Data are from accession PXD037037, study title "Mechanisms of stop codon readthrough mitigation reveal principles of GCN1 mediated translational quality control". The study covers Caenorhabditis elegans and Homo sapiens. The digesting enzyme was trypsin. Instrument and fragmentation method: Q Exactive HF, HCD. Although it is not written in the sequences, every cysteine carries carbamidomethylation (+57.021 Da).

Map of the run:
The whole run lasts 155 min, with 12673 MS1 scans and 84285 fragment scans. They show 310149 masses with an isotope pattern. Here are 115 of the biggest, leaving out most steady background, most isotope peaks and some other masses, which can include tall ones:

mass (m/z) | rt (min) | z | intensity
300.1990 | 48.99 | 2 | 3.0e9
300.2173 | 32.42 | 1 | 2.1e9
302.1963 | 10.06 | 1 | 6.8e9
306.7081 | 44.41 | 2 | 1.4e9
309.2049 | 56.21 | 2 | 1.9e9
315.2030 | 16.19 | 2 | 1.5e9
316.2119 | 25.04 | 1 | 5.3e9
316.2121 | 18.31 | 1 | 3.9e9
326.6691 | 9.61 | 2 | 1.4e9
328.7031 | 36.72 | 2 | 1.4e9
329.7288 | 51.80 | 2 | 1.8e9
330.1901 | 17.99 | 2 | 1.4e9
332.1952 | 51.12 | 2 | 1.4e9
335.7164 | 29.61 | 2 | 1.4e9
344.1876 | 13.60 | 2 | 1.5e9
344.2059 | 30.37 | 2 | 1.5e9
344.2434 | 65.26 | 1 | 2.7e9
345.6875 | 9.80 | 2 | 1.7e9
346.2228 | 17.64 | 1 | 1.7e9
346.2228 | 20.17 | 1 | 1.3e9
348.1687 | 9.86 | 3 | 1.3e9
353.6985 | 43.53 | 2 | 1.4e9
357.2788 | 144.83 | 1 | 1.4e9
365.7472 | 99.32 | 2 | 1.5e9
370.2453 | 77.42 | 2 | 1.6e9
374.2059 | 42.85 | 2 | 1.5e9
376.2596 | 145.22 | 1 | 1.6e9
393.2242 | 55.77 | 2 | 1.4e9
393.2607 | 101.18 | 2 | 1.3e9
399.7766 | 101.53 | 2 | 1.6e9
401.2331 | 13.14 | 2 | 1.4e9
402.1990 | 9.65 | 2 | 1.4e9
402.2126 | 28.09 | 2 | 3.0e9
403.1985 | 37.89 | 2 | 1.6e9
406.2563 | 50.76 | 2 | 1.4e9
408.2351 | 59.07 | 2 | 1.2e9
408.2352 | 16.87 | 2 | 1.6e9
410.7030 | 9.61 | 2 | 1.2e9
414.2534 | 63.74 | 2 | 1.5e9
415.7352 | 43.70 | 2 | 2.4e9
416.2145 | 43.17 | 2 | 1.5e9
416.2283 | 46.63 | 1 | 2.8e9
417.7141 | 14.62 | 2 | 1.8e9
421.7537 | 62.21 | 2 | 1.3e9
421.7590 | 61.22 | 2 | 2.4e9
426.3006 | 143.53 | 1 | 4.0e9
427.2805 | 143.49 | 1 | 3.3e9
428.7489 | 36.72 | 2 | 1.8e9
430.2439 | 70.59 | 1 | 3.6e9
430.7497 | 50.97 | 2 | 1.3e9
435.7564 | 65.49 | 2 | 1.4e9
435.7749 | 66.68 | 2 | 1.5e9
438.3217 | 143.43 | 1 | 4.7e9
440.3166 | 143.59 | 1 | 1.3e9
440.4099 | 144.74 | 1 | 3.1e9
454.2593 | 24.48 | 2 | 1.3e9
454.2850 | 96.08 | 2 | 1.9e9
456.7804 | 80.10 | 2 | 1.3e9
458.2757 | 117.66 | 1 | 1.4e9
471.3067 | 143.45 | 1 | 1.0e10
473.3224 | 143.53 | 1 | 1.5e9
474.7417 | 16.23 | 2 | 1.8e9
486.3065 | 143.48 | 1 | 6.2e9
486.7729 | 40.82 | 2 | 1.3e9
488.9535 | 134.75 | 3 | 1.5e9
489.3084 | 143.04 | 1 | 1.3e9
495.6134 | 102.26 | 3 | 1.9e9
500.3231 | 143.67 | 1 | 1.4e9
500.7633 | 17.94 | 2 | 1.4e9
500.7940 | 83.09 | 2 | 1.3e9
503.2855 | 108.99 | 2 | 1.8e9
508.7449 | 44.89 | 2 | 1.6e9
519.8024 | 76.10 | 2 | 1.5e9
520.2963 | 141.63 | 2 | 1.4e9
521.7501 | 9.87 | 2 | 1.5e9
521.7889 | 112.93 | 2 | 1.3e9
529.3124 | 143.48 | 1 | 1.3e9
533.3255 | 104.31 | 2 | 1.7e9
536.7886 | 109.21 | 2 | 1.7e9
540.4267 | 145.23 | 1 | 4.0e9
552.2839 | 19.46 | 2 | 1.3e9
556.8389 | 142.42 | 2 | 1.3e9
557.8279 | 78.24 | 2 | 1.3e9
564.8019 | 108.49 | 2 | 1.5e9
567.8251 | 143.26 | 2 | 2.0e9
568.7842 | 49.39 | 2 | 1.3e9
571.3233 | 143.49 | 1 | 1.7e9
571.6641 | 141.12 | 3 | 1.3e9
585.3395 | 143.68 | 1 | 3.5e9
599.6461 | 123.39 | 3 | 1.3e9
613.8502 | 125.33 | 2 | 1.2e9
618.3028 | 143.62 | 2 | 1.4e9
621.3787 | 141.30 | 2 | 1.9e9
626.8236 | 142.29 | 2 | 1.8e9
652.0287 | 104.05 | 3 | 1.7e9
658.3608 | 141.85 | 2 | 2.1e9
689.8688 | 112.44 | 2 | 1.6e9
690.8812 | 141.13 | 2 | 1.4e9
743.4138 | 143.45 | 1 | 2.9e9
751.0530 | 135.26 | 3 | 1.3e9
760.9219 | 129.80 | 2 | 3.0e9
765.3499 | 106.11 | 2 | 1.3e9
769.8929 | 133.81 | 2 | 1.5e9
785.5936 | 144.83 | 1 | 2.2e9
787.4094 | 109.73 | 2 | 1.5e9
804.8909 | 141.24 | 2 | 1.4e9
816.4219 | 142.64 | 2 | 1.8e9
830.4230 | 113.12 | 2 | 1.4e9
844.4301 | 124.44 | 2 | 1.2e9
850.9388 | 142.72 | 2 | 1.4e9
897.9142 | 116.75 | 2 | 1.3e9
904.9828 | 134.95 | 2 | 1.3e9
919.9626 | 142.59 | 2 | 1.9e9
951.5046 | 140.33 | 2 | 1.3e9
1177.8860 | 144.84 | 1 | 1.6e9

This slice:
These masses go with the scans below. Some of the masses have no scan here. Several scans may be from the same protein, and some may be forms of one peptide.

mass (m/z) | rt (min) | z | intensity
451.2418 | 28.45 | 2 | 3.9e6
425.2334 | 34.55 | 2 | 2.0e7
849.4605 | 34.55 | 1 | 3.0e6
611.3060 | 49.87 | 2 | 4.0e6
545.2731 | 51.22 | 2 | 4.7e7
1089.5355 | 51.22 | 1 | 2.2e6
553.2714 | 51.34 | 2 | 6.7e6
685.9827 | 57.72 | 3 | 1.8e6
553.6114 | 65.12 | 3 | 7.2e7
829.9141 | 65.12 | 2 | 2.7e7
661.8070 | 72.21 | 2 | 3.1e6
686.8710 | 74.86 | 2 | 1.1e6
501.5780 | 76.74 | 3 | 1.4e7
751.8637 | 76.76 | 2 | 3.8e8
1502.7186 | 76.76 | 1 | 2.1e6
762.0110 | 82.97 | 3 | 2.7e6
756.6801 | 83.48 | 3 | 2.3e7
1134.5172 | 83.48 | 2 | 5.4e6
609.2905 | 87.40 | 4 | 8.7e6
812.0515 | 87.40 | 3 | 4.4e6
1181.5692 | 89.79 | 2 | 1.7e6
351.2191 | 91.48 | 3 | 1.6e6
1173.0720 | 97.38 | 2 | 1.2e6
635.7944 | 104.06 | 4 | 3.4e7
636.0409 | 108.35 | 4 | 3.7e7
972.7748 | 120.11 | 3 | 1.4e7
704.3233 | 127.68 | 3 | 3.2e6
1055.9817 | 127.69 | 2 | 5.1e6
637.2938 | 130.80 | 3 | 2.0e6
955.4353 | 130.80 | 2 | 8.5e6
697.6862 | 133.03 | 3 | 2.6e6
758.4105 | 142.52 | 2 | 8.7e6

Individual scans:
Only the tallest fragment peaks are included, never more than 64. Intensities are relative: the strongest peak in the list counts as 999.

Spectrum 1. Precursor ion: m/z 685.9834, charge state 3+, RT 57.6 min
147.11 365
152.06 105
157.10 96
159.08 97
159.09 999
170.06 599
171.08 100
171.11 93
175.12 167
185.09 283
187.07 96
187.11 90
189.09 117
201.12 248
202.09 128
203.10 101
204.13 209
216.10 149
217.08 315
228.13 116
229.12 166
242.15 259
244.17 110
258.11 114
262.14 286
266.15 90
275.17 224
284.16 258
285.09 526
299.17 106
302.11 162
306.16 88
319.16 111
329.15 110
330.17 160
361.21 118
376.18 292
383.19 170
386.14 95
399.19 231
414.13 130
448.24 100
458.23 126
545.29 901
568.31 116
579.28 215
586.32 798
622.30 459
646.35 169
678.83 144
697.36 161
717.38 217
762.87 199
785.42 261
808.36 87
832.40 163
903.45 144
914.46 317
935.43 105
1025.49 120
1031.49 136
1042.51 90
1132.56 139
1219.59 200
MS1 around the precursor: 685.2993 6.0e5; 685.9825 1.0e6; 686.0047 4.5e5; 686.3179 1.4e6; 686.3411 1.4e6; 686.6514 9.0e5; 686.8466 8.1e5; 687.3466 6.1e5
Assignment: WDETPAHSTGAADATPSVDK
Reliability: confident
Protein: Splicing factor 3B subunit 1 domain-containing protein (sftb-1, G5EEQ8)
Fragment ions: 147.11 = y1+; 159.09 = Imm-W; 258.11 = internal-AAD; 262.14 = y2+; 266.15 = internal-PSV-H2O; 284.16 = internal-PSV; 302.11 = b2+; 306.16 = internal-PAH; 329.15 = internal-AADA; 361.21 = y3+; 399.19 = internal-ETPA; 448.24 = y4+; 545.29 = y5+; 646.35 = y6+; 678.83 = y14++; 717.38 = y7+; 762.87 = y16++; 832.40 = y8+; 903.45 = y9+; 935.43 = y19++; 1031.49 = y11+; 1132.56 = y12+; 1219.59 = y13+

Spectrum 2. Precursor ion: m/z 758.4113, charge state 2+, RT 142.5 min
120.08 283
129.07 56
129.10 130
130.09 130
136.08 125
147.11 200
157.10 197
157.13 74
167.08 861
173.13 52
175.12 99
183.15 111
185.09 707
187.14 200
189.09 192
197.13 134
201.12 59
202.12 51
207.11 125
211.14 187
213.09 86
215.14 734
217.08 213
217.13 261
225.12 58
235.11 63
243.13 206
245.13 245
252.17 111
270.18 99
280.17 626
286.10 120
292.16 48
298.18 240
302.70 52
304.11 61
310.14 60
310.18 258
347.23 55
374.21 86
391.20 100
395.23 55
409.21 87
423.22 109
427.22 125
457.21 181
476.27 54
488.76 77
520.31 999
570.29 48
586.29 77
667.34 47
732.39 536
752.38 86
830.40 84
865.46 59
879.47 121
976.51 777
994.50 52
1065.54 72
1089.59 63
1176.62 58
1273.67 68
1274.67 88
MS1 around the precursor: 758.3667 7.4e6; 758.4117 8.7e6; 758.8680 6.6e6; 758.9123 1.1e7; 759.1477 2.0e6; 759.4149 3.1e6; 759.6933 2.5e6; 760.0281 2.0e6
Assignment: EIPSLPFPDPLYK
Reliability: confident
Protein: Endoprotease bli-4 (bli-4, P51559)
Fragment ions: 120.08 = Imm-F; 129.10 = y1-H2O+; 130.09 = y1-NH3+; 136.08 = Imm-Y; 147.11 = y1+; 157.10 = internal-PS-CO; 167.08 = internal-PS-H2O; 173.13 = internal-SL-CO; 183.15 = internal-IP-CO; 185.09 = internal-PS; 201.12 = internal-SL; 211.14 = internal-IP; 213.09 = internal-PD; 215.14 = a2+; 217.13 = internal-PF-CO; 225.12 = b2-H2O+; 243.13 = b2+; 245.13 = internal-PF; 280.17 = internal-IPS-H2O; 292.16 = y2-H2O+; 298.18 = internal-IPS; 310.14 = internal-PDP; 310.18 = y2+; 374.21 = internal-PLY; 395.23 = internal-PSLP; 409.21 = b4-H2O+; 423.22 = internal-PDPL; 427.22 = b4+; 457.21 = internal-PFPD; 488.76 = y8++; 520.31 = y4+; 586.29 = internal-PDPLY; 732.39 = y6+; 879.47 = y7+; 976.51 = y8+; 1089.59 = y9+; 1176.62 = y10+

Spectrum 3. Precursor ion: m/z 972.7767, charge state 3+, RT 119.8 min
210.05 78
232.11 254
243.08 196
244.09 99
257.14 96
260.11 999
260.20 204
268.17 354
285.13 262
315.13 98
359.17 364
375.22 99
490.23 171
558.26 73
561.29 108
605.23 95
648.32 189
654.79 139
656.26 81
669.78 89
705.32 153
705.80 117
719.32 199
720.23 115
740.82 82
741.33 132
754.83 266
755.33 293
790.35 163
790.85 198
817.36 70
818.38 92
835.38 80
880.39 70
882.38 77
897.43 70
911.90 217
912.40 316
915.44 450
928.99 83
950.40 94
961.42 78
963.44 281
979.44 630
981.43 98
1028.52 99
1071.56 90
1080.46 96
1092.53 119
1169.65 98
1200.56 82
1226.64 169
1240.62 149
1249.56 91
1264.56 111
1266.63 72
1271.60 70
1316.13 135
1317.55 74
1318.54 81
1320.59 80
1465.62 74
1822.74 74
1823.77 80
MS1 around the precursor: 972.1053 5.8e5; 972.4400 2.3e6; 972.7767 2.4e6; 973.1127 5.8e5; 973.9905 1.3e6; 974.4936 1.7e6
Assignment: unknown
Several fragments fit a peptide of similar m/z: VCVFGDQHHLDEAAAGDIPSM[Oxidation]SADDLK (3+, m/z 972.11): 260.11 = b2+; 260.20 = y2+; 359.17 = b3+; 375.22 = y3+; 561.29 = y5+; 648.32 = y6+; 882.38 = y8+; 979.44 = y9+

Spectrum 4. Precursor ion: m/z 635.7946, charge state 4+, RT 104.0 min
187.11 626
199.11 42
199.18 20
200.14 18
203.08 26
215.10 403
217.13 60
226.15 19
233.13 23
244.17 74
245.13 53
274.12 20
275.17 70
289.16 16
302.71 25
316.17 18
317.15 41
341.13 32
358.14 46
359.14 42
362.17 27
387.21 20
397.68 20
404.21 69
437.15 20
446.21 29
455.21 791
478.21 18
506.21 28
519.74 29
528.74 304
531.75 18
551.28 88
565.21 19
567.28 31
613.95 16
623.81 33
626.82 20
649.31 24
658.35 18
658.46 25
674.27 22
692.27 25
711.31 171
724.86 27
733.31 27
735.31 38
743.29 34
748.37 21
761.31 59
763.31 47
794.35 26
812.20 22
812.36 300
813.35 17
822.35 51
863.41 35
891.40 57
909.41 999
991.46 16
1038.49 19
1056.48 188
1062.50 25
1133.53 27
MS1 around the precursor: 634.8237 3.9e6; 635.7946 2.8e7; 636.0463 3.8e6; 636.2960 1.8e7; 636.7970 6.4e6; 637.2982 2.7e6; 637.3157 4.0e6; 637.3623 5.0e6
Assignment: ADRDESSPYAAMLAAQDVADRCK
Reliability: fairly confident
Protein: Small ribosomal subunit protein uS11 (rps-14, P48150)
Fragment ions: 531.75 = y9++; 567.28 = y10++; 623.81 = y11++; 649.31 = y5+; 674.27 = b6+; 724.86 = y13++; 733.31 = a7+; 743.29 = b7-H2O+; 748.37 = y6+; 761.31 = b7+; 863.41 = y7+; 991.46 = y8+; 1062.50 = y9+; 1133.53 = y10+

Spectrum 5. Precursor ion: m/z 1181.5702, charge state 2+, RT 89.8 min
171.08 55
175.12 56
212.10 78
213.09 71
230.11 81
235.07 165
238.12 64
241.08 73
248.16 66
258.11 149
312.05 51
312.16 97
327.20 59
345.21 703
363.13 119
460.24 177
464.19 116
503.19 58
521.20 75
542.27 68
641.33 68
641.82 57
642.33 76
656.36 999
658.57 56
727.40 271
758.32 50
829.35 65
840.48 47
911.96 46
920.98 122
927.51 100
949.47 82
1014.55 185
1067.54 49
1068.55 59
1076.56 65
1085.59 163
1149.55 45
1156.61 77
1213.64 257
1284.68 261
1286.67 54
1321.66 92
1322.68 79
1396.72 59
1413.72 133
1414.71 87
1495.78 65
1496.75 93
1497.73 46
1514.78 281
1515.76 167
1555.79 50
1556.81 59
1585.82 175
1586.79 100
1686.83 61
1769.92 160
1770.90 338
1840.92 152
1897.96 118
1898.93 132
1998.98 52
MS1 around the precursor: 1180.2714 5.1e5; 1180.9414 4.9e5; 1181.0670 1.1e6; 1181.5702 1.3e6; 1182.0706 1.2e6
Assignment: SM[Oxidation]QTGPGTATEAGAASSLAPVDPTK at M+1
Reliability: confident
Protein: Uncharacterized protein (CELE_R02D5.7, O62323)
Fragment ions: 171.08 = b2-CH4SO+; 212.10 = internal-GPG; 213.09 = internal-DP; 230.11 = internal-QT; 235.07 = b2+; 248.16 = y2+; 258.11 = internal-EAG; 312.16 = internal-PVD; 327.20 = y3-H2O+; 345.21 = y3+; 363.13 = b3+; 460.24 = y4+; 464.19 = b4+; 503.19 = b5-H2O+; 521.20 = b5+; 656.36 = y6+; 727.40 = y7+; 758.32 = b8-H2O+; 829.35 = b9-H2O+; 840.48 = y8+; 911.96 = y20-H2O++; 920.98 = y20++; 927.51 = y9+; 949.47 = y21++; 1014.55 = y10+; 1068.55 = y11-NH3+; 1085.59 = y11+; 1156.61 = y12+; 1213.64 = y13+; 1284.68 = y14+; 1413.72 = y15+; 1496.75 = y16-H2O+; 1497.73 = y16-NH3+; 1514.78 = y16+; 1585.82 = y17+; 1686.83 = y18+; 1840.92 = y20+; 1897.96 = y21+; 1998.98 = y22+

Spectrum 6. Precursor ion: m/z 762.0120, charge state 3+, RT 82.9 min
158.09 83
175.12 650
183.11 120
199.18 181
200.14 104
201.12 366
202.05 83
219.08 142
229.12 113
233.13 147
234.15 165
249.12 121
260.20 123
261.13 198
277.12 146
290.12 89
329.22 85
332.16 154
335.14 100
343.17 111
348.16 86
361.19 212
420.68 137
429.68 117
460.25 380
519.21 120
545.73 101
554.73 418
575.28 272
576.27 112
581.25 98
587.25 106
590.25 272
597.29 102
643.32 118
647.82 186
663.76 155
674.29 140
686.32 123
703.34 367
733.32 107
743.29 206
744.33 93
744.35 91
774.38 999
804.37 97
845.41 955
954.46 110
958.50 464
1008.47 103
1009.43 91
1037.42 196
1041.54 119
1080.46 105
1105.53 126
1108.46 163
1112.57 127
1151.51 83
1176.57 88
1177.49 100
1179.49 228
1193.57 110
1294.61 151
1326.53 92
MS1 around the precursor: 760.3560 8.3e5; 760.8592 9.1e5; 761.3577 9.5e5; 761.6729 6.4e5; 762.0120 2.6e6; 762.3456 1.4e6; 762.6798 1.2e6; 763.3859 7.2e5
Assignment: ADRDESSP[Oxidation]YAAM[Oxidation]LAAQDVADR
Reliability: leaning
Protein: Small ribosomal subunit protein uS11 (rps-14, P48150), if the peptide is right
Fragment ions: 158.09 = y1-NH3+; 175.12 = y1+; 219.08 = internal-AM[Oxidation]; 233.13 = internal-M[Oxidation]L-CO; 249.12 = internal-P[Oxidation]Y-CO; 261.13 = internal-M[Oxidation]L; 277.12 = internal-P[Oxidation]Y; 290.12 = internal-AAM[Oxidation]; 343.17 = b3+; 348.16 = internal-P[Oxidation]YA; 361.19 = y3+; 460.25 = y4+; 519.21 = b9++; 545.73 = b10-H2O++; 554.73 = b10++; 575.28 = y5+; 581.25 = b11-H2O++; 587.25 = b5+; 590.25 = b11++; 663.76 = b12++; 686.32 = y6-NH3+; 703.34 = y6+; 743.29 = b7-H2O+; 774.38 = y7+; 845.41 = y8+; 958.50 = y9+; 1037.42 = b9+; 1041.54 = y10-CH4SO+; 1080.46 = a10+; 1105.53 = y10+; 1108.46 = b10+; 1112.57 = y11-CH4SO+; 1176.57 = y11+; 1179.49 = b11+; 1326.53 = b12+

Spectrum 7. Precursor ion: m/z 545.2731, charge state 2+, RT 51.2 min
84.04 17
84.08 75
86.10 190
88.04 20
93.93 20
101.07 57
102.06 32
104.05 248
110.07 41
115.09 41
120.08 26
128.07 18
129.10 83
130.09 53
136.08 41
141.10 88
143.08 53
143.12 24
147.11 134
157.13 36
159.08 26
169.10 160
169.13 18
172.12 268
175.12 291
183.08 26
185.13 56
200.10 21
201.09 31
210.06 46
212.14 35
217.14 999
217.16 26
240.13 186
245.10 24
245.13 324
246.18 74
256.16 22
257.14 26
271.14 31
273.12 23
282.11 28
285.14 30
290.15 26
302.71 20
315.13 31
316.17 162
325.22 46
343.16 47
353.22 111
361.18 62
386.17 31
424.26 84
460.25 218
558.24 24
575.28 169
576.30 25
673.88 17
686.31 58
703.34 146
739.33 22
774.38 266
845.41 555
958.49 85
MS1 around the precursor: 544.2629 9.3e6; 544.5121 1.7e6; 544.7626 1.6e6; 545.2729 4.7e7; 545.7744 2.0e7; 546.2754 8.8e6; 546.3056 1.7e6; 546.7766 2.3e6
Assignment: MLAAQDVADR
Reliability: confident
Protein: Small ribosomal subunit protein uS11 (rps-14, P48150)
Fragment ions: 84.04 = Imm-Q-NH3; 86.10 = Imm-L/I; 88.04 = Imm-D; 101.07 = Imm-Q; 104.05 = Imm-M; 115.09 = internal-AA-CO; 143.08 = internal-AA; 157.13 = internal-LA-CO; 175.12 = y1+; 185.13 = internal-LA; 200.10 = internal-AQ; 217.14 = a2+; 245.13 = b2+; 256.16 = internal-LAA; 271.14 = internal-AAQ; 273.12 = y2-NH3+; 290.15 = y2+; 315.13 = internal-AQD; 316.17 = b3+; 343.16 = y6-H2O++; 361.18 = y3+; 386.17 = internal-AAQD; 460.25 = y4+; 575.28 = y5+; 686.31 = y6-NH3+; 703.34 = y6+; 774.38 = y7+; 845.41 = y8+; 958.49 = y9+

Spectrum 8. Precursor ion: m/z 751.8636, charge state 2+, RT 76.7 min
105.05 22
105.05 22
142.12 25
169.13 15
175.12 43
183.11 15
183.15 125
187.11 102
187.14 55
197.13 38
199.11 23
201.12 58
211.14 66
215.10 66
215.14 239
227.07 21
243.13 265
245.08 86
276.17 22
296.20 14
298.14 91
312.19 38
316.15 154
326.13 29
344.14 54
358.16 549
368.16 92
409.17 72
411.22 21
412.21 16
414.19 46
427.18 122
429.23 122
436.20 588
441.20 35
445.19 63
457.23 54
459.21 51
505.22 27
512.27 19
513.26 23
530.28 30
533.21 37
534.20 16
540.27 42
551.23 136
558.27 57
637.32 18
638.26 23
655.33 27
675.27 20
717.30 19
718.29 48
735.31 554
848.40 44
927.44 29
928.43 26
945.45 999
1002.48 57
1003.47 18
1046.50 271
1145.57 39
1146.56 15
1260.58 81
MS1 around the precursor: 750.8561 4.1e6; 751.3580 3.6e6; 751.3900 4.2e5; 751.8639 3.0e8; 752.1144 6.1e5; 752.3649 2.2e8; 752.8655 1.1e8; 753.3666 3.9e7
Assignment: IEDVTPIPSDCTR
Reliability: confident
Protein: Small ribosomal subunit protein uS11 (rps-14, P48150)
Fragment ions: 175.12 = y1+; 183.11 = internal-VT-H2O; 183.15 = internal-PI-CO; 187.11 = internal-DV-CO; 199.11 = internal-TP; 201.12 = internal-VT; 211.14 = internal-PI; 215.10 = internal-DV; 215.14 = a2+; 227.07 = internal-ED-H2O; 243.13 = b2+; 245.08 = internal-ED; 276.17 = y2+; 298.14 = internal-DVT-H2O; 312.19 = internal-TPI; 316.15 = internal-DVT; 326.13 = internal-EDV-H2O; 344.14 = internal-EDV; 358.16 = b3+; 368.16 = y6++; 429.23 = a4+; 436.20 = y3+; 445.19 = internal-EDVT; 457.23 = b4+; 530.28 = a5+; 533.21 = y4-H2O+; 540.27 = b5-H2O+; 551.23 = y4+; 558.27 = b5+; 637.32 = b6-H2O+; 638.26 = y5+; 655.33 = b6+; 717.30 = y6-H2O+; 718.29 = y6-NH3+; 735.31 = y6+; 848.40 = y7+; 927.44 = y8-H2O+; 928.43 = y8-NH3+; 945.45 = y8+; 1046.50 = y9+; 1145.57 = y10+; 1260.58 = y11+

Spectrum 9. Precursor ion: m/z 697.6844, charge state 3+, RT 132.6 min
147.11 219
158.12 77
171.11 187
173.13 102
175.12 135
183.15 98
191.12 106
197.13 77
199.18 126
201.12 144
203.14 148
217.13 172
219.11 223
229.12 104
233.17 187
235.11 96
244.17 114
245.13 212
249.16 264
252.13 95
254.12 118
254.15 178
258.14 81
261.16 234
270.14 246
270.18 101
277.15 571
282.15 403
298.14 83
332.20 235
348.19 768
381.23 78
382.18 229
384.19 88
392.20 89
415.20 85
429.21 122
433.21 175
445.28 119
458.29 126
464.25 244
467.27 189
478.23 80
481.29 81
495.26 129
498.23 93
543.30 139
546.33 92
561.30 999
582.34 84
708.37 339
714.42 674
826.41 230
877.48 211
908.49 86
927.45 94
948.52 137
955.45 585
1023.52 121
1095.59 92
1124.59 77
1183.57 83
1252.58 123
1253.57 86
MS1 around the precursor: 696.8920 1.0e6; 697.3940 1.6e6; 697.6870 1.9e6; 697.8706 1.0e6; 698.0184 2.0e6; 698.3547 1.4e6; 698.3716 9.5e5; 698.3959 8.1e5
Assignment: NRPLTDEELDSLFPPGYK
Reliability: confident
Protein: Splicing factor 3B subunit 1 domain-containing protein (sftb-1, G5EEQ8)
Fragment ions: 147.11 = y1+; 252.13 = internal-PPG; 254.12 = b2-NH3+; 348.19 = internal-SLF; 415.20 = internal-PPGY; 464.25 = y4+; 478.23 = b8++; 481.29 = b4+; 561.30 = y5+; 582.34 = b5+; 708.37 = y6+; 826.41 = b7+; 908.49 = y8+; 927.45 = a8+; 955.45 = b8+; 1023.52 = y9+; 1183.57 = b10+; 1252.58 = b11-H2O+; 1253.57 = b11-NH3+

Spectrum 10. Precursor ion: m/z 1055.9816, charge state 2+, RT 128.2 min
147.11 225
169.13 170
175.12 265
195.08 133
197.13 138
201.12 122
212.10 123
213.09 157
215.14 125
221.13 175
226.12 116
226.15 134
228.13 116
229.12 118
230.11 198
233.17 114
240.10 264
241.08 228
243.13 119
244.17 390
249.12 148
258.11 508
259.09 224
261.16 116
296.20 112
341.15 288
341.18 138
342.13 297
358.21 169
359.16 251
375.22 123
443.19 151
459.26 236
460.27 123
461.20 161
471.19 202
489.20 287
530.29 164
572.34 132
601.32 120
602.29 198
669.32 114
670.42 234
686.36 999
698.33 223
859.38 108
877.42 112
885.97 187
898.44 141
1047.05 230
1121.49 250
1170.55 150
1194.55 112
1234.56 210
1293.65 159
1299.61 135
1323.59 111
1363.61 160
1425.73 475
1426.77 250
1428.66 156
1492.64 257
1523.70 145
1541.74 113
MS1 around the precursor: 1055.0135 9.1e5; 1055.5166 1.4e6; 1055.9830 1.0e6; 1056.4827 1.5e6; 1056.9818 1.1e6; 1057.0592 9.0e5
Assignment: QETFLEEIDEEM[Oxidation]AATNPK
Reliability: confident
Protein: Cytochrome c oxidase assembly factor 3 (coa-3, Q20033)
Fragment ions: 147.11 = y1+; 201.12 = internal-ID-CO; 212.10 = internal-NP; 215.14 = internal-LE-CO; 221.13 = internal-TF-CO; 226.15 = y2-H2O+; 229.12 = internal-ID; 230.11 = a2+; 233.17 = internal-FL-CO; 240.10 = b2-H2O+; 241.08 = b2-NH3+; 243.13 = internal-LE; 244.17 = y2+; 249.12 = internal-TF; 258.11 = b2+; 259.09 = internal-EE; 261.16 = internal-FL; 341.15 = b3-H2O+; 341.18 = y3-NH3+; 342.13 = b3-NH3+; 358.21 = y3+; 359.16 = b3+; 459.26 = y4+; 489.20 = b4-NH3+; 530.29 = y5+; 601.32 = y6+; 602.29 = b5-NH3+; 859.38 = b7-H2O+; 877.42 = y8+; 1121.49 = y10+; 1234.56 = b10+; 1299.61 = y12-CH4SO+; 1363.61 = b11+; 1428.66 = y13-CH4SO+; 1492.64 = y13+; 1541.74 = y14-CH4SO+

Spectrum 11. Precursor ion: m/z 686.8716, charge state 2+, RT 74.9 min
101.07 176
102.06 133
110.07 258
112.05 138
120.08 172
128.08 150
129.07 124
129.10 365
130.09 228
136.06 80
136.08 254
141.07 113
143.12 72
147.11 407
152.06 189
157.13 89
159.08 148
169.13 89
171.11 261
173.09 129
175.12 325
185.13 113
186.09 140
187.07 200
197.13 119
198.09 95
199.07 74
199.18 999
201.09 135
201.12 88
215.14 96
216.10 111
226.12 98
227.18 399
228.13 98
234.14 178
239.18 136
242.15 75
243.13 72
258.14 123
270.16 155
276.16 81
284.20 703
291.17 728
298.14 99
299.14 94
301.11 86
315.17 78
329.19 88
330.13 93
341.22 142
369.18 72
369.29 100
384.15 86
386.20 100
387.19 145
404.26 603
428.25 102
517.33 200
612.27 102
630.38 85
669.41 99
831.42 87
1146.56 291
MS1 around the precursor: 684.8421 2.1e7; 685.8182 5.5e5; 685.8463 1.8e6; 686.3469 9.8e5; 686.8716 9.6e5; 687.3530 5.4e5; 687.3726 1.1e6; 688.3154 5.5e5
Assignment: IIADNSELIQEK
Reliability: fairly confident
Protein: Uncharacterized protein F15A4.10 (F15A4.10, O17811)
Fragment ions: 101.07 = Imm-Q; 102.06 = Imm-E; 129.10 = y1-H2O+; 130.09 = y1-NH3+; 147.11 = y1+; 199.18 = a2+; 227.18 = b2+; 258.14 = y2-H2O+; 276.16 = y2+; 301.11 = internal-ADN; 386.20 = y3-H2O+; 387.19 = y3-NH3+; 630.38 = y5+; 1146.56 = y10+

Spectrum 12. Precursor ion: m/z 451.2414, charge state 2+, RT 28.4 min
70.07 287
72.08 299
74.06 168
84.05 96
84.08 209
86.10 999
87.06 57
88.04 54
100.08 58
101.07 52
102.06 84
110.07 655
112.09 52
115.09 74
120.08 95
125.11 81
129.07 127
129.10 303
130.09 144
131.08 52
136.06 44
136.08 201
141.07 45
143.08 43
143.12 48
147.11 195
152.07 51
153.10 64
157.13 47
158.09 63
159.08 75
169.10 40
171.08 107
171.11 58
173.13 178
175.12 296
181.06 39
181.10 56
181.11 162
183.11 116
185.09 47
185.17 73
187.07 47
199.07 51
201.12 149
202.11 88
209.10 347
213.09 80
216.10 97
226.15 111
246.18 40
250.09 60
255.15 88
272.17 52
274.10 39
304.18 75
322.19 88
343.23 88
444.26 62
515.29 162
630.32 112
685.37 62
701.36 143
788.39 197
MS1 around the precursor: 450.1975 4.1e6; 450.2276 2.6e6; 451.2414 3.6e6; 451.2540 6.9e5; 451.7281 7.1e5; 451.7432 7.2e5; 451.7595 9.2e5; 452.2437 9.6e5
Assignment: ISADAATPR
Reliability: confident
Protein: Splicing factor 3B subunit 1 domain-containing protein (sftb-1, G5EEQ8)
Fragment ions: 70.07 = Imm-P; 74.06 = Imm-T; 86.10 = Imm-L/I; 88.04 = Imm-D; 112.09 = Imm-R-NH3; 158.09 = y1-NH3+; 173.13 = a2+; 175.12 = y1+; 183.11 = b2-H2O+; 201.12 = b2+; 255.15 = y2-NH3+; 272.17 = y2+; 274.10 = internal-SAD; 444.26 = y4+; 515.29 = y5+; 701.36 = y7+; 788.39 = y8+

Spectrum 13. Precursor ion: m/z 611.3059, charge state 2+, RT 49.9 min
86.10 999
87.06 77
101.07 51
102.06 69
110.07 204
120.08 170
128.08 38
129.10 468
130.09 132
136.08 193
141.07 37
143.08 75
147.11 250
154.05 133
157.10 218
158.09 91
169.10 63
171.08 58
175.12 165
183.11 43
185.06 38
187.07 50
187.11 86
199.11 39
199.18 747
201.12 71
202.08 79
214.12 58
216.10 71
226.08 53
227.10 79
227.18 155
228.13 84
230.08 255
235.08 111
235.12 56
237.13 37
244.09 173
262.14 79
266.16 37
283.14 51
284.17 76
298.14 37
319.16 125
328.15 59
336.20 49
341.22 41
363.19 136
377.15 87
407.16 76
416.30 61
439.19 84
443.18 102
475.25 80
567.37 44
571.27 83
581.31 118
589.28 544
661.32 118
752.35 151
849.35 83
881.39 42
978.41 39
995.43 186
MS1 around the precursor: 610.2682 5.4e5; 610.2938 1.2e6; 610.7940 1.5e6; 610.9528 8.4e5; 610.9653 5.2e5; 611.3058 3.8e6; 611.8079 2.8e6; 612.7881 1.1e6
Assignment: LINEYPETDK
Reliability: confident
Protein: Fatty acid amide hydrolase 1 (faah-1, Q17449)
Fragment ions: 86.10 = Imm-L/I; 87.06 = Imm-N; 102.06 = Imm-E; 129.10 = y1-H2O+; 130.09 = y1-NH3+; 136.08 = Imm-Y; 147.11 = y1+; 199.11 = internal-PE-CO; 199.18 = a2+; 216.10 = internal-NE-CO; 226.08 = internal-NE-H2O; 227.10 = internal-PE; 227.18 = b2+; 228.13 = internal-IN; 244.09 = internal-NE; 262.14 = y2+; 328.15 = internal-PET; 341.22 = b3+; 363.19 = y3+; 407.16 = internal-NEY; 443.18 = internal-PETD; 571.27 = y5-H2O+; 589.28 = y5+; 752.35 = y6+; 881.39 = y7+; 978.41 = y8-NH3+; 995.43 = y8+

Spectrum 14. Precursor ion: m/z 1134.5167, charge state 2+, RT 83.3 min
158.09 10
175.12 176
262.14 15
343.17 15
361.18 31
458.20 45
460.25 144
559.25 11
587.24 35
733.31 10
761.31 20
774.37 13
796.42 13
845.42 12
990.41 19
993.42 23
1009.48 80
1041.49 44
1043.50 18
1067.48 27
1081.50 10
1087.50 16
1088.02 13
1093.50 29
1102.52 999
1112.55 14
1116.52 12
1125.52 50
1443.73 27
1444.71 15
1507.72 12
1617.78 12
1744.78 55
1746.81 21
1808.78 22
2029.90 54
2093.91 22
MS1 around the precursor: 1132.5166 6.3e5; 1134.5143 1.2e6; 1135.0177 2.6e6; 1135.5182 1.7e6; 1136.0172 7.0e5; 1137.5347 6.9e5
Relative to scan 7, the neutral mass is about 1178.49 Da heavier. Recurring here: scan 7's y1+, y3+, y4+, y7+ and y8+.
Assignment: ADRDESSPYAAM[Oxidation]LAAQDVADR
Reliability: confident
Protein: Small ribosomal subunit protein uS11 (rps-14, P48150)
Fragment ions: 158.09 = y1-NH3+; 175.12 = y1+; 343.17 = b3+; 361.18 = y3+; 458.20 = b4+; 460.25 = y4+; 559.25 = a5+; 587.24 = b5+; 733.31 = a7+; 761.31 = b7+; 774.37 = y7+; 845.42 = y8+; 1009.48 = y19-CH4SO++; 1041.49 = y19++; 1102.52 = prec-CH4SO++; 1125.52 = prec-H2O++; 1443.73 = y14-CH4SO+; 1507.72 = y14+; 1617.78 = y16-CH4SO+; 1744.78 = b17-CH4SO+; 1808.78 = b17+; 2029.90 = b20-CH4SO+; 2093.91 = b20+

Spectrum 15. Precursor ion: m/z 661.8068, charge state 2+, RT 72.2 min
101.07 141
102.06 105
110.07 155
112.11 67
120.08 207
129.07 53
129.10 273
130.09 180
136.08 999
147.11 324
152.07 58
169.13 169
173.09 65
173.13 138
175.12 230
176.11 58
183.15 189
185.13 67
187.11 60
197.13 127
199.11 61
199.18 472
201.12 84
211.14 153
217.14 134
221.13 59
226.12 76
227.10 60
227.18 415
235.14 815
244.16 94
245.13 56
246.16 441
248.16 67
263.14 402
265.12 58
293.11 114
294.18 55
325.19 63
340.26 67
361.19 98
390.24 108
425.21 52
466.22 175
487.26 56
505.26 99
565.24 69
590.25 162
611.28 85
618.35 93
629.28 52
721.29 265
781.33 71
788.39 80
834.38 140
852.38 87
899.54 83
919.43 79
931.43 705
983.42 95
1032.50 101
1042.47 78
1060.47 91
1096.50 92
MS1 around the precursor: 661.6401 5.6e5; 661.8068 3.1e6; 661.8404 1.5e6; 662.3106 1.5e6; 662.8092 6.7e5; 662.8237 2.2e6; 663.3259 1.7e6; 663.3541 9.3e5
Assignment: VYEPLMNDDAR
Reliability: confident
Protein: Phosphatidate cytidylyltransferase, mitochondrial (Y71F9B.2, Q9N4G7)
Fragment ions: 102.06 = Imm-E; 136.08 = Imm-Y; 175.12 = y1+; 183.15 = internal-PL-CO; 199.11 = internal-EP-CO; 211.14 = internal-PL; 217.14 = internal-LM-CO; 227.10 = internal-EP; 235.14 = a2+; 245.13 = internal-LM; 246.16 = y2+; 263.14 = b2+; 265.12 = internal-YE-CO; 293.11 = internal-YE; 361.19 = y3+; 466.22 = y8++; 590.25 = y5+; 721.29 = y6+; 834.38 = y7+; 931.43 = y8+; 1042.47 = y9-H2O+; 1060.47 = y9+

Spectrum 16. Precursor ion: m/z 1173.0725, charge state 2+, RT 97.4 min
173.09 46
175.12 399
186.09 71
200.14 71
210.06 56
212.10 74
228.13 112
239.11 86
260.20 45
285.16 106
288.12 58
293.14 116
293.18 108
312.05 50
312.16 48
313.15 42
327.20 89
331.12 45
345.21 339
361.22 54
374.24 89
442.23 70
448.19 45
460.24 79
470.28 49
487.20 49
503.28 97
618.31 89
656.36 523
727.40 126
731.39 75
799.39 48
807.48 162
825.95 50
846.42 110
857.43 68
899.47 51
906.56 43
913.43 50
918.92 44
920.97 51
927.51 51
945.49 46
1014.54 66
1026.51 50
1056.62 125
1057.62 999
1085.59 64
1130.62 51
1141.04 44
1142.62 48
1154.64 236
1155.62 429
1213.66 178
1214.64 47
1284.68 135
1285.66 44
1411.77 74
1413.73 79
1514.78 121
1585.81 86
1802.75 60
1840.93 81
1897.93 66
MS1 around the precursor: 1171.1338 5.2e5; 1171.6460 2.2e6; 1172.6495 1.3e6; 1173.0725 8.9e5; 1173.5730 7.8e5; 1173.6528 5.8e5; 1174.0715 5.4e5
Assignment: SMQTGPGTATEAGAASSLAPVDPTK
Reliability: confident
Protein: Uncharacterized protein (CELE_R02D5.7, O62323)
Fragment ions: 212.10 = internal-GPG; 312.16 = internal-PVD; 313.15 = internal-TGPG; 327.20 = y3-H2O+; 345.21 = y3+; 442.23 = y4-H2O+; 448.19 = b4+; 460.24 = y4+; 487.20 = b5-H2O+; 656.36 = y6+; 727.40 = y7+; 920.97 = y20++; 927.51 = y9+; 1014.54 = y10+; 1085.59 = y11+; 1213.66 = y13+; 1284.68 = y14+; 1413.73 = y15+; 1514.78 = y16+; 1585.81 = y17+; 1840.93 = y20+; 1897.93 = y21+

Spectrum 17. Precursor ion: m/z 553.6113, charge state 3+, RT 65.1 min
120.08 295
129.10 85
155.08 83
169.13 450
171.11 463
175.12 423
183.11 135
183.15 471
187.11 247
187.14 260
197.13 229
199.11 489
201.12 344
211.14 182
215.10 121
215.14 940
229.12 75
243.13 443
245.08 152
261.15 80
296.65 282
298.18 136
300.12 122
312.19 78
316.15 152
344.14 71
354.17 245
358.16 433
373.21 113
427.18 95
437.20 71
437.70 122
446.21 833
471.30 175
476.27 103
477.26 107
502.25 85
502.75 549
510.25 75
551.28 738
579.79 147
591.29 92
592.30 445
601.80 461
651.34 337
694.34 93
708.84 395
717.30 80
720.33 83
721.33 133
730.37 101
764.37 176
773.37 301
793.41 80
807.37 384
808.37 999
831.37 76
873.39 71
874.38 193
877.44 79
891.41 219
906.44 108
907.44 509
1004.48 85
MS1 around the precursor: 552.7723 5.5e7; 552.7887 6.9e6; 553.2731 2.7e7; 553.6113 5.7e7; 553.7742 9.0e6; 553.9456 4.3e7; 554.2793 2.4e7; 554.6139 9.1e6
Against scan 8, this peptide measures about 156.10 Da heavier. The peaks in common include that scan's b2+, b3+ and y1+. Shifted by that mass, divided by the ion's charge: scan 8's y3+ to 592.30 (y4+ here), y6+ to 891.41 (y7+ here), y6++ to 446.21 (y7++ here).
Assignment: IEDVTPIPSDCTRR
Reliability: confident
Protein: Small ribosomal subunit protein uS11 (rps-14, P48150)
Fragment ions: 171.11 = internal-TP-CO; 175.12 = y1+; 183.11 = internal-VT-H2O; 183.15 = internal-PI-CO; 187.11 = internal-DV-CO; 199.11 = internal-TP; 201.12 = internal-VT; 211.14 = internal-PI; 215.10 = internal-DV; 215.14 = a2+; 243.13 = b2+; 245.08 = internal-ED; 296.65 = y4++; 298.18 = internal-VTP; 300.12 = internal-PSD; 312.19 = internal-TPI; 316.15 = internal-DVT; 344.14 = internal-EDV; 354.17 = y5++; 358.16 = b3+; 437.20 = y7-H2O++; 437.70 = y7-NH3++; 446.21 = y7++; 502.75 = y8++; 510.25 = internal-PIPSD; 551.28 = y9++; 592.30 = y4+; 601.80 = y10++; 651.34 = y11++; 708.84 = y12++; 717.30 = internal-PSDCTR; 764.37 = y13-H2O++; 773.37 = y13++; 874.38 = y7-NH3+; 891.41 = y7+

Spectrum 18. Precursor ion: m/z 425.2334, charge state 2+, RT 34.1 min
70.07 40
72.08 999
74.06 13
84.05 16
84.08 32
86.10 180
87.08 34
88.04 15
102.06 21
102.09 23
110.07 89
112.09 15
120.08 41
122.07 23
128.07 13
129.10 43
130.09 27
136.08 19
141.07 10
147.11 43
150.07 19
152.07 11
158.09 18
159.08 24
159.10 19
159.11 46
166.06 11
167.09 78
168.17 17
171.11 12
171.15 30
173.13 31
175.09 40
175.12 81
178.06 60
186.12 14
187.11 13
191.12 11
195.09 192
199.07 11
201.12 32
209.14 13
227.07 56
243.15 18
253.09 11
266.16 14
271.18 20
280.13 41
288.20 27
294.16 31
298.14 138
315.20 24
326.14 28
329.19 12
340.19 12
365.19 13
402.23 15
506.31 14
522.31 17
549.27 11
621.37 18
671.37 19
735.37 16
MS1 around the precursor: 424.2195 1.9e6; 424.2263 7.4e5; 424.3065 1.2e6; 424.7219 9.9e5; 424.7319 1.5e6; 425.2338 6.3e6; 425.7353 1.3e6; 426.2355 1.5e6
Assignment: LSVM[Oxidation]SPAK at M+1
Reliability: fairly confident
Protein: Phosphatidate cytidylyltransferase, mitochondrial (Y71F9B.2, Q9N4G7)
Fragment ions: 70.07 = Imm-P; 72.08 = Imm-V; 84.08 = Imm-K-NH3; 86.10 = Imm-L/I; 129.10 = y1-H2O+; 130.09 = y1-NH3+; 147.11 = y1+; 159.11 = internal-SV-CO; 173.13 = a2+; 187.11 = internal-SV; 201.12 = b2+; 315.20 = y3+; 402.23 = y4+; 549.27 = y5+; 671.37 = y7-CH4SO+; 735.37 = y7+

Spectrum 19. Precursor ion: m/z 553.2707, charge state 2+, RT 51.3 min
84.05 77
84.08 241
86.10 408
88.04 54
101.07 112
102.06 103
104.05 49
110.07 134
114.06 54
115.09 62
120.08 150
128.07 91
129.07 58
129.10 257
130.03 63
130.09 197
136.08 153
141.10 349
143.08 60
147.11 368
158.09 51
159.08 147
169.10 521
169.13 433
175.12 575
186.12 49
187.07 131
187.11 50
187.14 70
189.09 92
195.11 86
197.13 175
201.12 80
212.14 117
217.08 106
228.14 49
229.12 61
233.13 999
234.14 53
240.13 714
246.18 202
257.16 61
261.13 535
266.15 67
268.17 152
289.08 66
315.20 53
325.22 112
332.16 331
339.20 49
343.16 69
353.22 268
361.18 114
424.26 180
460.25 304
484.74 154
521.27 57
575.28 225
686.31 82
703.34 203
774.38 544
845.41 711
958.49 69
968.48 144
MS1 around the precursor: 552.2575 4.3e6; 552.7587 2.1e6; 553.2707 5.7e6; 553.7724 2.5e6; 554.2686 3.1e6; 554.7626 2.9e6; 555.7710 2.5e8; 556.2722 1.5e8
Compared with scan 7, this peptide measures about 16.00 Da heavier. The peaks in common include scan 7's y1+, y3+, y4+, y5+, y6+, y7+, y8+ and y9+. Shifted by that mass: that scan's b2+ to 261.13, b3+ to 332.16.
Assignment: M[Oxidation]LAAQDVADR
Reliability: confident
Protein: Small ribosomal subunit protein uS11 (rps-14, P48150)
Fragment ions: 84.05 = Imm-Q-NH3; 86.10 = Imm-L/I; 88.04 = Imm-D; 101.07 = Imm-Q; 104.05 = Imm-M; 115.09 = internal-AA-CO; 143.08 = internal-AA; 158.09 = y1-NH3+; 159.08 = internal-AD-CO; 175.12 = y1+; 187.07 = internal-AD; 197.13 = b2-CH4SO+; 233.13 = a2+; 261.13 = b2+; 268.17 = b3-CH4SO+; 332.16 = b3+; 339.20 = b4-CH4SO+; 343.16 = y6-H2O++; 361.18 = y3+; 460.25 = y4+; 521.27 = prec-CH4SO++; 575.28 = y5+; 686.31 = y6-NH3+; 703.34 = y6+; 774.38 = y7+; 845.41 = y8+; 958.49 = y9+

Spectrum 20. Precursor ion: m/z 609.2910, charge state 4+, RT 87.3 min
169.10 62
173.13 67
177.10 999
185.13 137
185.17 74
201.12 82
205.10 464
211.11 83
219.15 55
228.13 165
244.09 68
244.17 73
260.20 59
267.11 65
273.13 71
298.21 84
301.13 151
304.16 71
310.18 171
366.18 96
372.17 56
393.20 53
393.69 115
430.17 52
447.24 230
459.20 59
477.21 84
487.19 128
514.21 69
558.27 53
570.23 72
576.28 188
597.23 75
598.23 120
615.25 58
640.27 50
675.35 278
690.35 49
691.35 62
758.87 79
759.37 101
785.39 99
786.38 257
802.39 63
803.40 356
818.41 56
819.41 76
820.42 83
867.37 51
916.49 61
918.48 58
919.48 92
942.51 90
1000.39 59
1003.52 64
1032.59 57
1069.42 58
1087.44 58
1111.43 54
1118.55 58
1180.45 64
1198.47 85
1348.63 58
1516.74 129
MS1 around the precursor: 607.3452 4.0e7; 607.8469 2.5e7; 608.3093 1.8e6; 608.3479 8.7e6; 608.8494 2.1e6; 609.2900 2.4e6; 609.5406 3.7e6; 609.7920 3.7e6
Assignment: GFVQDAYHPATEDSIQVEHYK
Reliability: confident
Protein: Fatty acid amide hydrolase 1 (faah-1, Q17449)
Fragment ions: 169.10 = internal-PA; 173.13 = internal-SI-CO; 177.10 = a2+; 201.12 = internal-SI; 205.10 = b2+; 228.13 = internal-VQ; 244.09 = internal-QD; 267.11 = internal-EH; 273.13 = internal-YH-CO; 301.13 = internal-YH; 304.16 = b3+; 310.18 = y2+; 366.18 = internal-VEH; 372.17 = internal-AYH; 393.20 = y6-H2O++; 393.69 = y6-NH3++; 430.17 = internal-EHY; 447.24 = y3+; 487.19 = internal-DAYH; 514.21 = internal-PATED; 558.27 = y4-H2O+; 576.28 = y4+; 675.35 = y5+; 758.87 = y13++; 759.37 = y13++ isotope; 785.39 = y6-H2O+; 786.38 = y6-NH3+; 803.40 = y6+; 916.49 = y7+; 1003.52 = y8+; 1118.55 = y9+; 1348.63 = y11+; 1516.74 = y13+

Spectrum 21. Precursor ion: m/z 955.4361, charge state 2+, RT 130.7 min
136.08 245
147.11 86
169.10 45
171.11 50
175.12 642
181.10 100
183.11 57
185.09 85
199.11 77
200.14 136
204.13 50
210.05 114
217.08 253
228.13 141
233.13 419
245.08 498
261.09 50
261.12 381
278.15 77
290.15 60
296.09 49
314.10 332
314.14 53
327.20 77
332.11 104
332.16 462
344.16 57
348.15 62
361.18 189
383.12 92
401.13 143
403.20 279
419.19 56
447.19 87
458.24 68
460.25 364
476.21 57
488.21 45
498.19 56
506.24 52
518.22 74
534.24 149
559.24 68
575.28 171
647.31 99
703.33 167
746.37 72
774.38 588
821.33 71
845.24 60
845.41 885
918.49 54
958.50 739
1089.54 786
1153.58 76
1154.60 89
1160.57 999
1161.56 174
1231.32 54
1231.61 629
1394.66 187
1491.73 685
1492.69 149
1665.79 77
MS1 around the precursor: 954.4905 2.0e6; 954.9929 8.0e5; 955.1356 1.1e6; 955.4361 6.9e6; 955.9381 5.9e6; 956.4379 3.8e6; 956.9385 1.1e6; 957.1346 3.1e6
Relative to scan 7, the neutral mass is about 820.33 Da heavier. The peaks in common include scan 7's y2+, y3+, y4+, y5+, y6+, y7+, y8+ and y9+.
Assignment: DESSPYAAMLAAQDVADR
Reliability: confident
Protein: Small ribosomal subunit protein uS11 (rps-14, P48150)
Fragment ions: 136.08 = Imm-Y; 171.11 = internal-VA; 175.12 = y1+; 185.09 = internal-SP; 217.08 = a2+; 233.13 = internal-PY-CO; 245.08 = b2+; 261.12 = internal-PY; 290.15 = y2+; 314.10 = b3-H2O+; 332.11 = b3+; 332.16 = internal-PYA; 344.16 = y3-NH3+; 348.15 = internal-SPY; 361.18 = y3+; 401.13 = b4-H2O+; 403.20 = internal-PYAA; 419.19 = internal-SPYA; 460.25 = y4+; 498.19 = b5-H2O+; 534.24 = internal-PYAAM; 575.28 = y5+; 703.33 = y6+; 746.37 = y14++; 774.38 = y7+; 821.33 = b8+; 845.41 = y8+; 958.50 = y9+; 1089.54 = y10+; 1160.57 = y11+; 1231.61 = y12+; 1491.73 = y14+; 1665.79 = y16+

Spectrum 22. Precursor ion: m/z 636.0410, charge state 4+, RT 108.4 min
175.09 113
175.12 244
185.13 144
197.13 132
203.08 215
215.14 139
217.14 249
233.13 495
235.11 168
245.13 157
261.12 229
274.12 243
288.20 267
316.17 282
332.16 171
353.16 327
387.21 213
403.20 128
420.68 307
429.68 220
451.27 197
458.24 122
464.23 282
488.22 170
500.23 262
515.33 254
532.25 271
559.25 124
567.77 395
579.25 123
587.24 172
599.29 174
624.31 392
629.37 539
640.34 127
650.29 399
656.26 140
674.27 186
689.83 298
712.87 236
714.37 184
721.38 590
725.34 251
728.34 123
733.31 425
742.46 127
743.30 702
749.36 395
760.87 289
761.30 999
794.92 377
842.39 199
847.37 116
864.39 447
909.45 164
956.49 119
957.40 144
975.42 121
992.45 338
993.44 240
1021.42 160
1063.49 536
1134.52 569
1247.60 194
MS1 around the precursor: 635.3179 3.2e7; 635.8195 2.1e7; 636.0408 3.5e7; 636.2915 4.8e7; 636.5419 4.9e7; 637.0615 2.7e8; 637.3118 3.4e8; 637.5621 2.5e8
Assignment: none found

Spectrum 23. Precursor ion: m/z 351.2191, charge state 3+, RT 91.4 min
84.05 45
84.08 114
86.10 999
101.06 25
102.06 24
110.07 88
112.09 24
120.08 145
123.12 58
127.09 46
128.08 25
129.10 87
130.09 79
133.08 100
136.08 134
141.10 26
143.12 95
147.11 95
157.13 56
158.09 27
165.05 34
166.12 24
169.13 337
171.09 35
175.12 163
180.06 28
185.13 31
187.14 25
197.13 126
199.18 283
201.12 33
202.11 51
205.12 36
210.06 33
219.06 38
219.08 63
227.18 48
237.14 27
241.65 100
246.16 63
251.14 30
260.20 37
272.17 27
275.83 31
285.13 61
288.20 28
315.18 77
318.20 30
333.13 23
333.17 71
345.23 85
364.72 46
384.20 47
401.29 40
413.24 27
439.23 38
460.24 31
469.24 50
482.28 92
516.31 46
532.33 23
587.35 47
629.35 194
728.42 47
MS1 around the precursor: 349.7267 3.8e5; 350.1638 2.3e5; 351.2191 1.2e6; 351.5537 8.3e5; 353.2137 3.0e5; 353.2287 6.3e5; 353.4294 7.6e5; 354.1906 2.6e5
Assignment: LIPVFHVAR
Reliability: confident
Protein: Putative glutaminase 2 (glna-2, Q19013)
Fragment ions: 86.10 = Imm-L/I; 110.07 = Imm-H; 112.09 = Imm-R-NH3; 120.08 = Imm-F; 158.09 = y1-NH3+; 169.13 = internal-PV-CO; 175.12 = y1+; 197.13 = internal-PV; 199.18 = a2+; 227.18 = b2+; 237.14 = internal-HV; 241.65 = y4++; 246.16 = y2+; 275.83 = y7+++; 285.13 = internal-FH; 315.18 = y5++; 345.23 = y3+; 364.72 = y6++; 384.20 = internal-VFH; 413.24 = y7++; 482.28 = y4+; 629.35 = y5+; 728.42 = y6+

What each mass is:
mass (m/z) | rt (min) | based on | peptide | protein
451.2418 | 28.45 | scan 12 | ISADAATPR | sftb-1
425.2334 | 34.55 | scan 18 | LSVM[Oxidation]SPAK at M+1 | Y71F9B.2
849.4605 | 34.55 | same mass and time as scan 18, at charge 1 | LSVM[Oxidation]SPAK at M+1 | Y71F9B.2
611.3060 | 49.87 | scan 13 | LINEYPETDK | faah-1
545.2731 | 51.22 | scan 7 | MLAAQDVADR | rps-14
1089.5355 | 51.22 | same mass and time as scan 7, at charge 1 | MLAAQDVADR | rps-14
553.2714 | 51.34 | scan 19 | M[Oxidation]LAAQDVADR | rps-14
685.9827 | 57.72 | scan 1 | WDETPAHSTGAADATPSVDK | sftb-1
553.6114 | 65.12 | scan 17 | IEDVTPIPSDCTRR | rps-14
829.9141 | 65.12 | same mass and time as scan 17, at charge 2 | IEDVTPIPSDCTRR | rps-14
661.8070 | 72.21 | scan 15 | VYEPLMNDDAR | Y71F9B.2
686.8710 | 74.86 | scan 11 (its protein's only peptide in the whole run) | IIADNSELIQEK | F15A4.10 (rests on one peptide)
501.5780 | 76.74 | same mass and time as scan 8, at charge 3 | IEDVTPIPSDCTR | rps-14
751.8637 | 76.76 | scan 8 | IEDVTPIPSDCTR | rps-14
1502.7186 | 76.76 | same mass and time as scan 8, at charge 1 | IEDVTPIPSDCTR | rps-14
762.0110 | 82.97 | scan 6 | ADRDESSP[Oxidation]YAAM[Oxidation]LAAQDVADR (uncertain) | rps-14, if the peptide is right
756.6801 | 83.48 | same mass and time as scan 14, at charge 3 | ADRDESSPYAAM[Oxidation]LAAQDVADR | rps-14
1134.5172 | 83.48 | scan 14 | ADRDESSPYAAM[Oxidation]LAAQDVADR | rps-14
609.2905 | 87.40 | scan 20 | GFVQDAYHPATEDSIQVEHYK | faah-1
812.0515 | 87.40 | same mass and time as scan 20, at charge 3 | GFVQDAYHPATEDSIQVEHYK | faah-1
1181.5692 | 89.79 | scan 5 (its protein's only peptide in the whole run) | SM[Oxidation]QTGPGTATEAGAASSLAPVDPTK at M+1 | Uncharacterized protein (O62323) (rests on one peptide)
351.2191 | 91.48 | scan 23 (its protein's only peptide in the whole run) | LIPVFHVAR | glna-2 (rests on one peptide)
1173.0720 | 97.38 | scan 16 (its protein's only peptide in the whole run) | SMQTGPGTATEAGAASSLAPVDPTK | Uncharacterized protein (O62323) (rests on one peptide)
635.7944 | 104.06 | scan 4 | ADRDESSPYAAMLAAQDVADRCK | rps-14
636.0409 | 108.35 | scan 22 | no label | -
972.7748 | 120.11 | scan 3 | no label | -
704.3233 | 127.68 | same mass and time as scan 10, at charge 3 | QETFLEEIDEEM[Oxidation]AATNPK | coa-3
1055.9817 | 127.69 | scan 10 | QETFLEEIDEEM[Oxidation]AATNPK | coa-3
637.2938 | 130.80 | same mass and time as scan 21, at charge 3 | DESSPYAAMLAAQDVADR | rps-14
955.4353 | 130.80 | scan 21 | DESSPYAAMLAAQDVADR | rps-14
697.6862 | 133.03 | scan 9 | NRPLTDEELDSLFPPGYK | sftb-1
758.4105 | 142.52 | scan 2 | EIPSLPFPDPLYK | bli-4

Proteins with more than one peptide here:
- Scans 1, 9 and 12: 3 peptides of Splicing factor 3B subunit 1 domain-containing protein (sftb-1, G5EEQ8). These scans cover residues 231-239, 243-262 and 403-420 of its 1322 residues.
- Scans 4, 7, 8, 14, 17, 19 and 21: 6 peptides of Small ribosomal subunit protein uS11 (rps-14, P48150). These scans cover residues 65-87 and 130-143 of its 152 residues. Scan 6 may belong here too.
- Scans 13 and 20: 2 peptides of Fatty acid amide hydrolase 1 (faah-1, Q17449). These scans cover residues 152-172 and 518-527 of its 572 residues.
- Scans 15 and 18: 2 peptides of Phosphatidate cytidylyltransferase, mitochondrial (Y71F9B.2, Q9N4G7). These scans cover residues 204-222 of its 321 residues.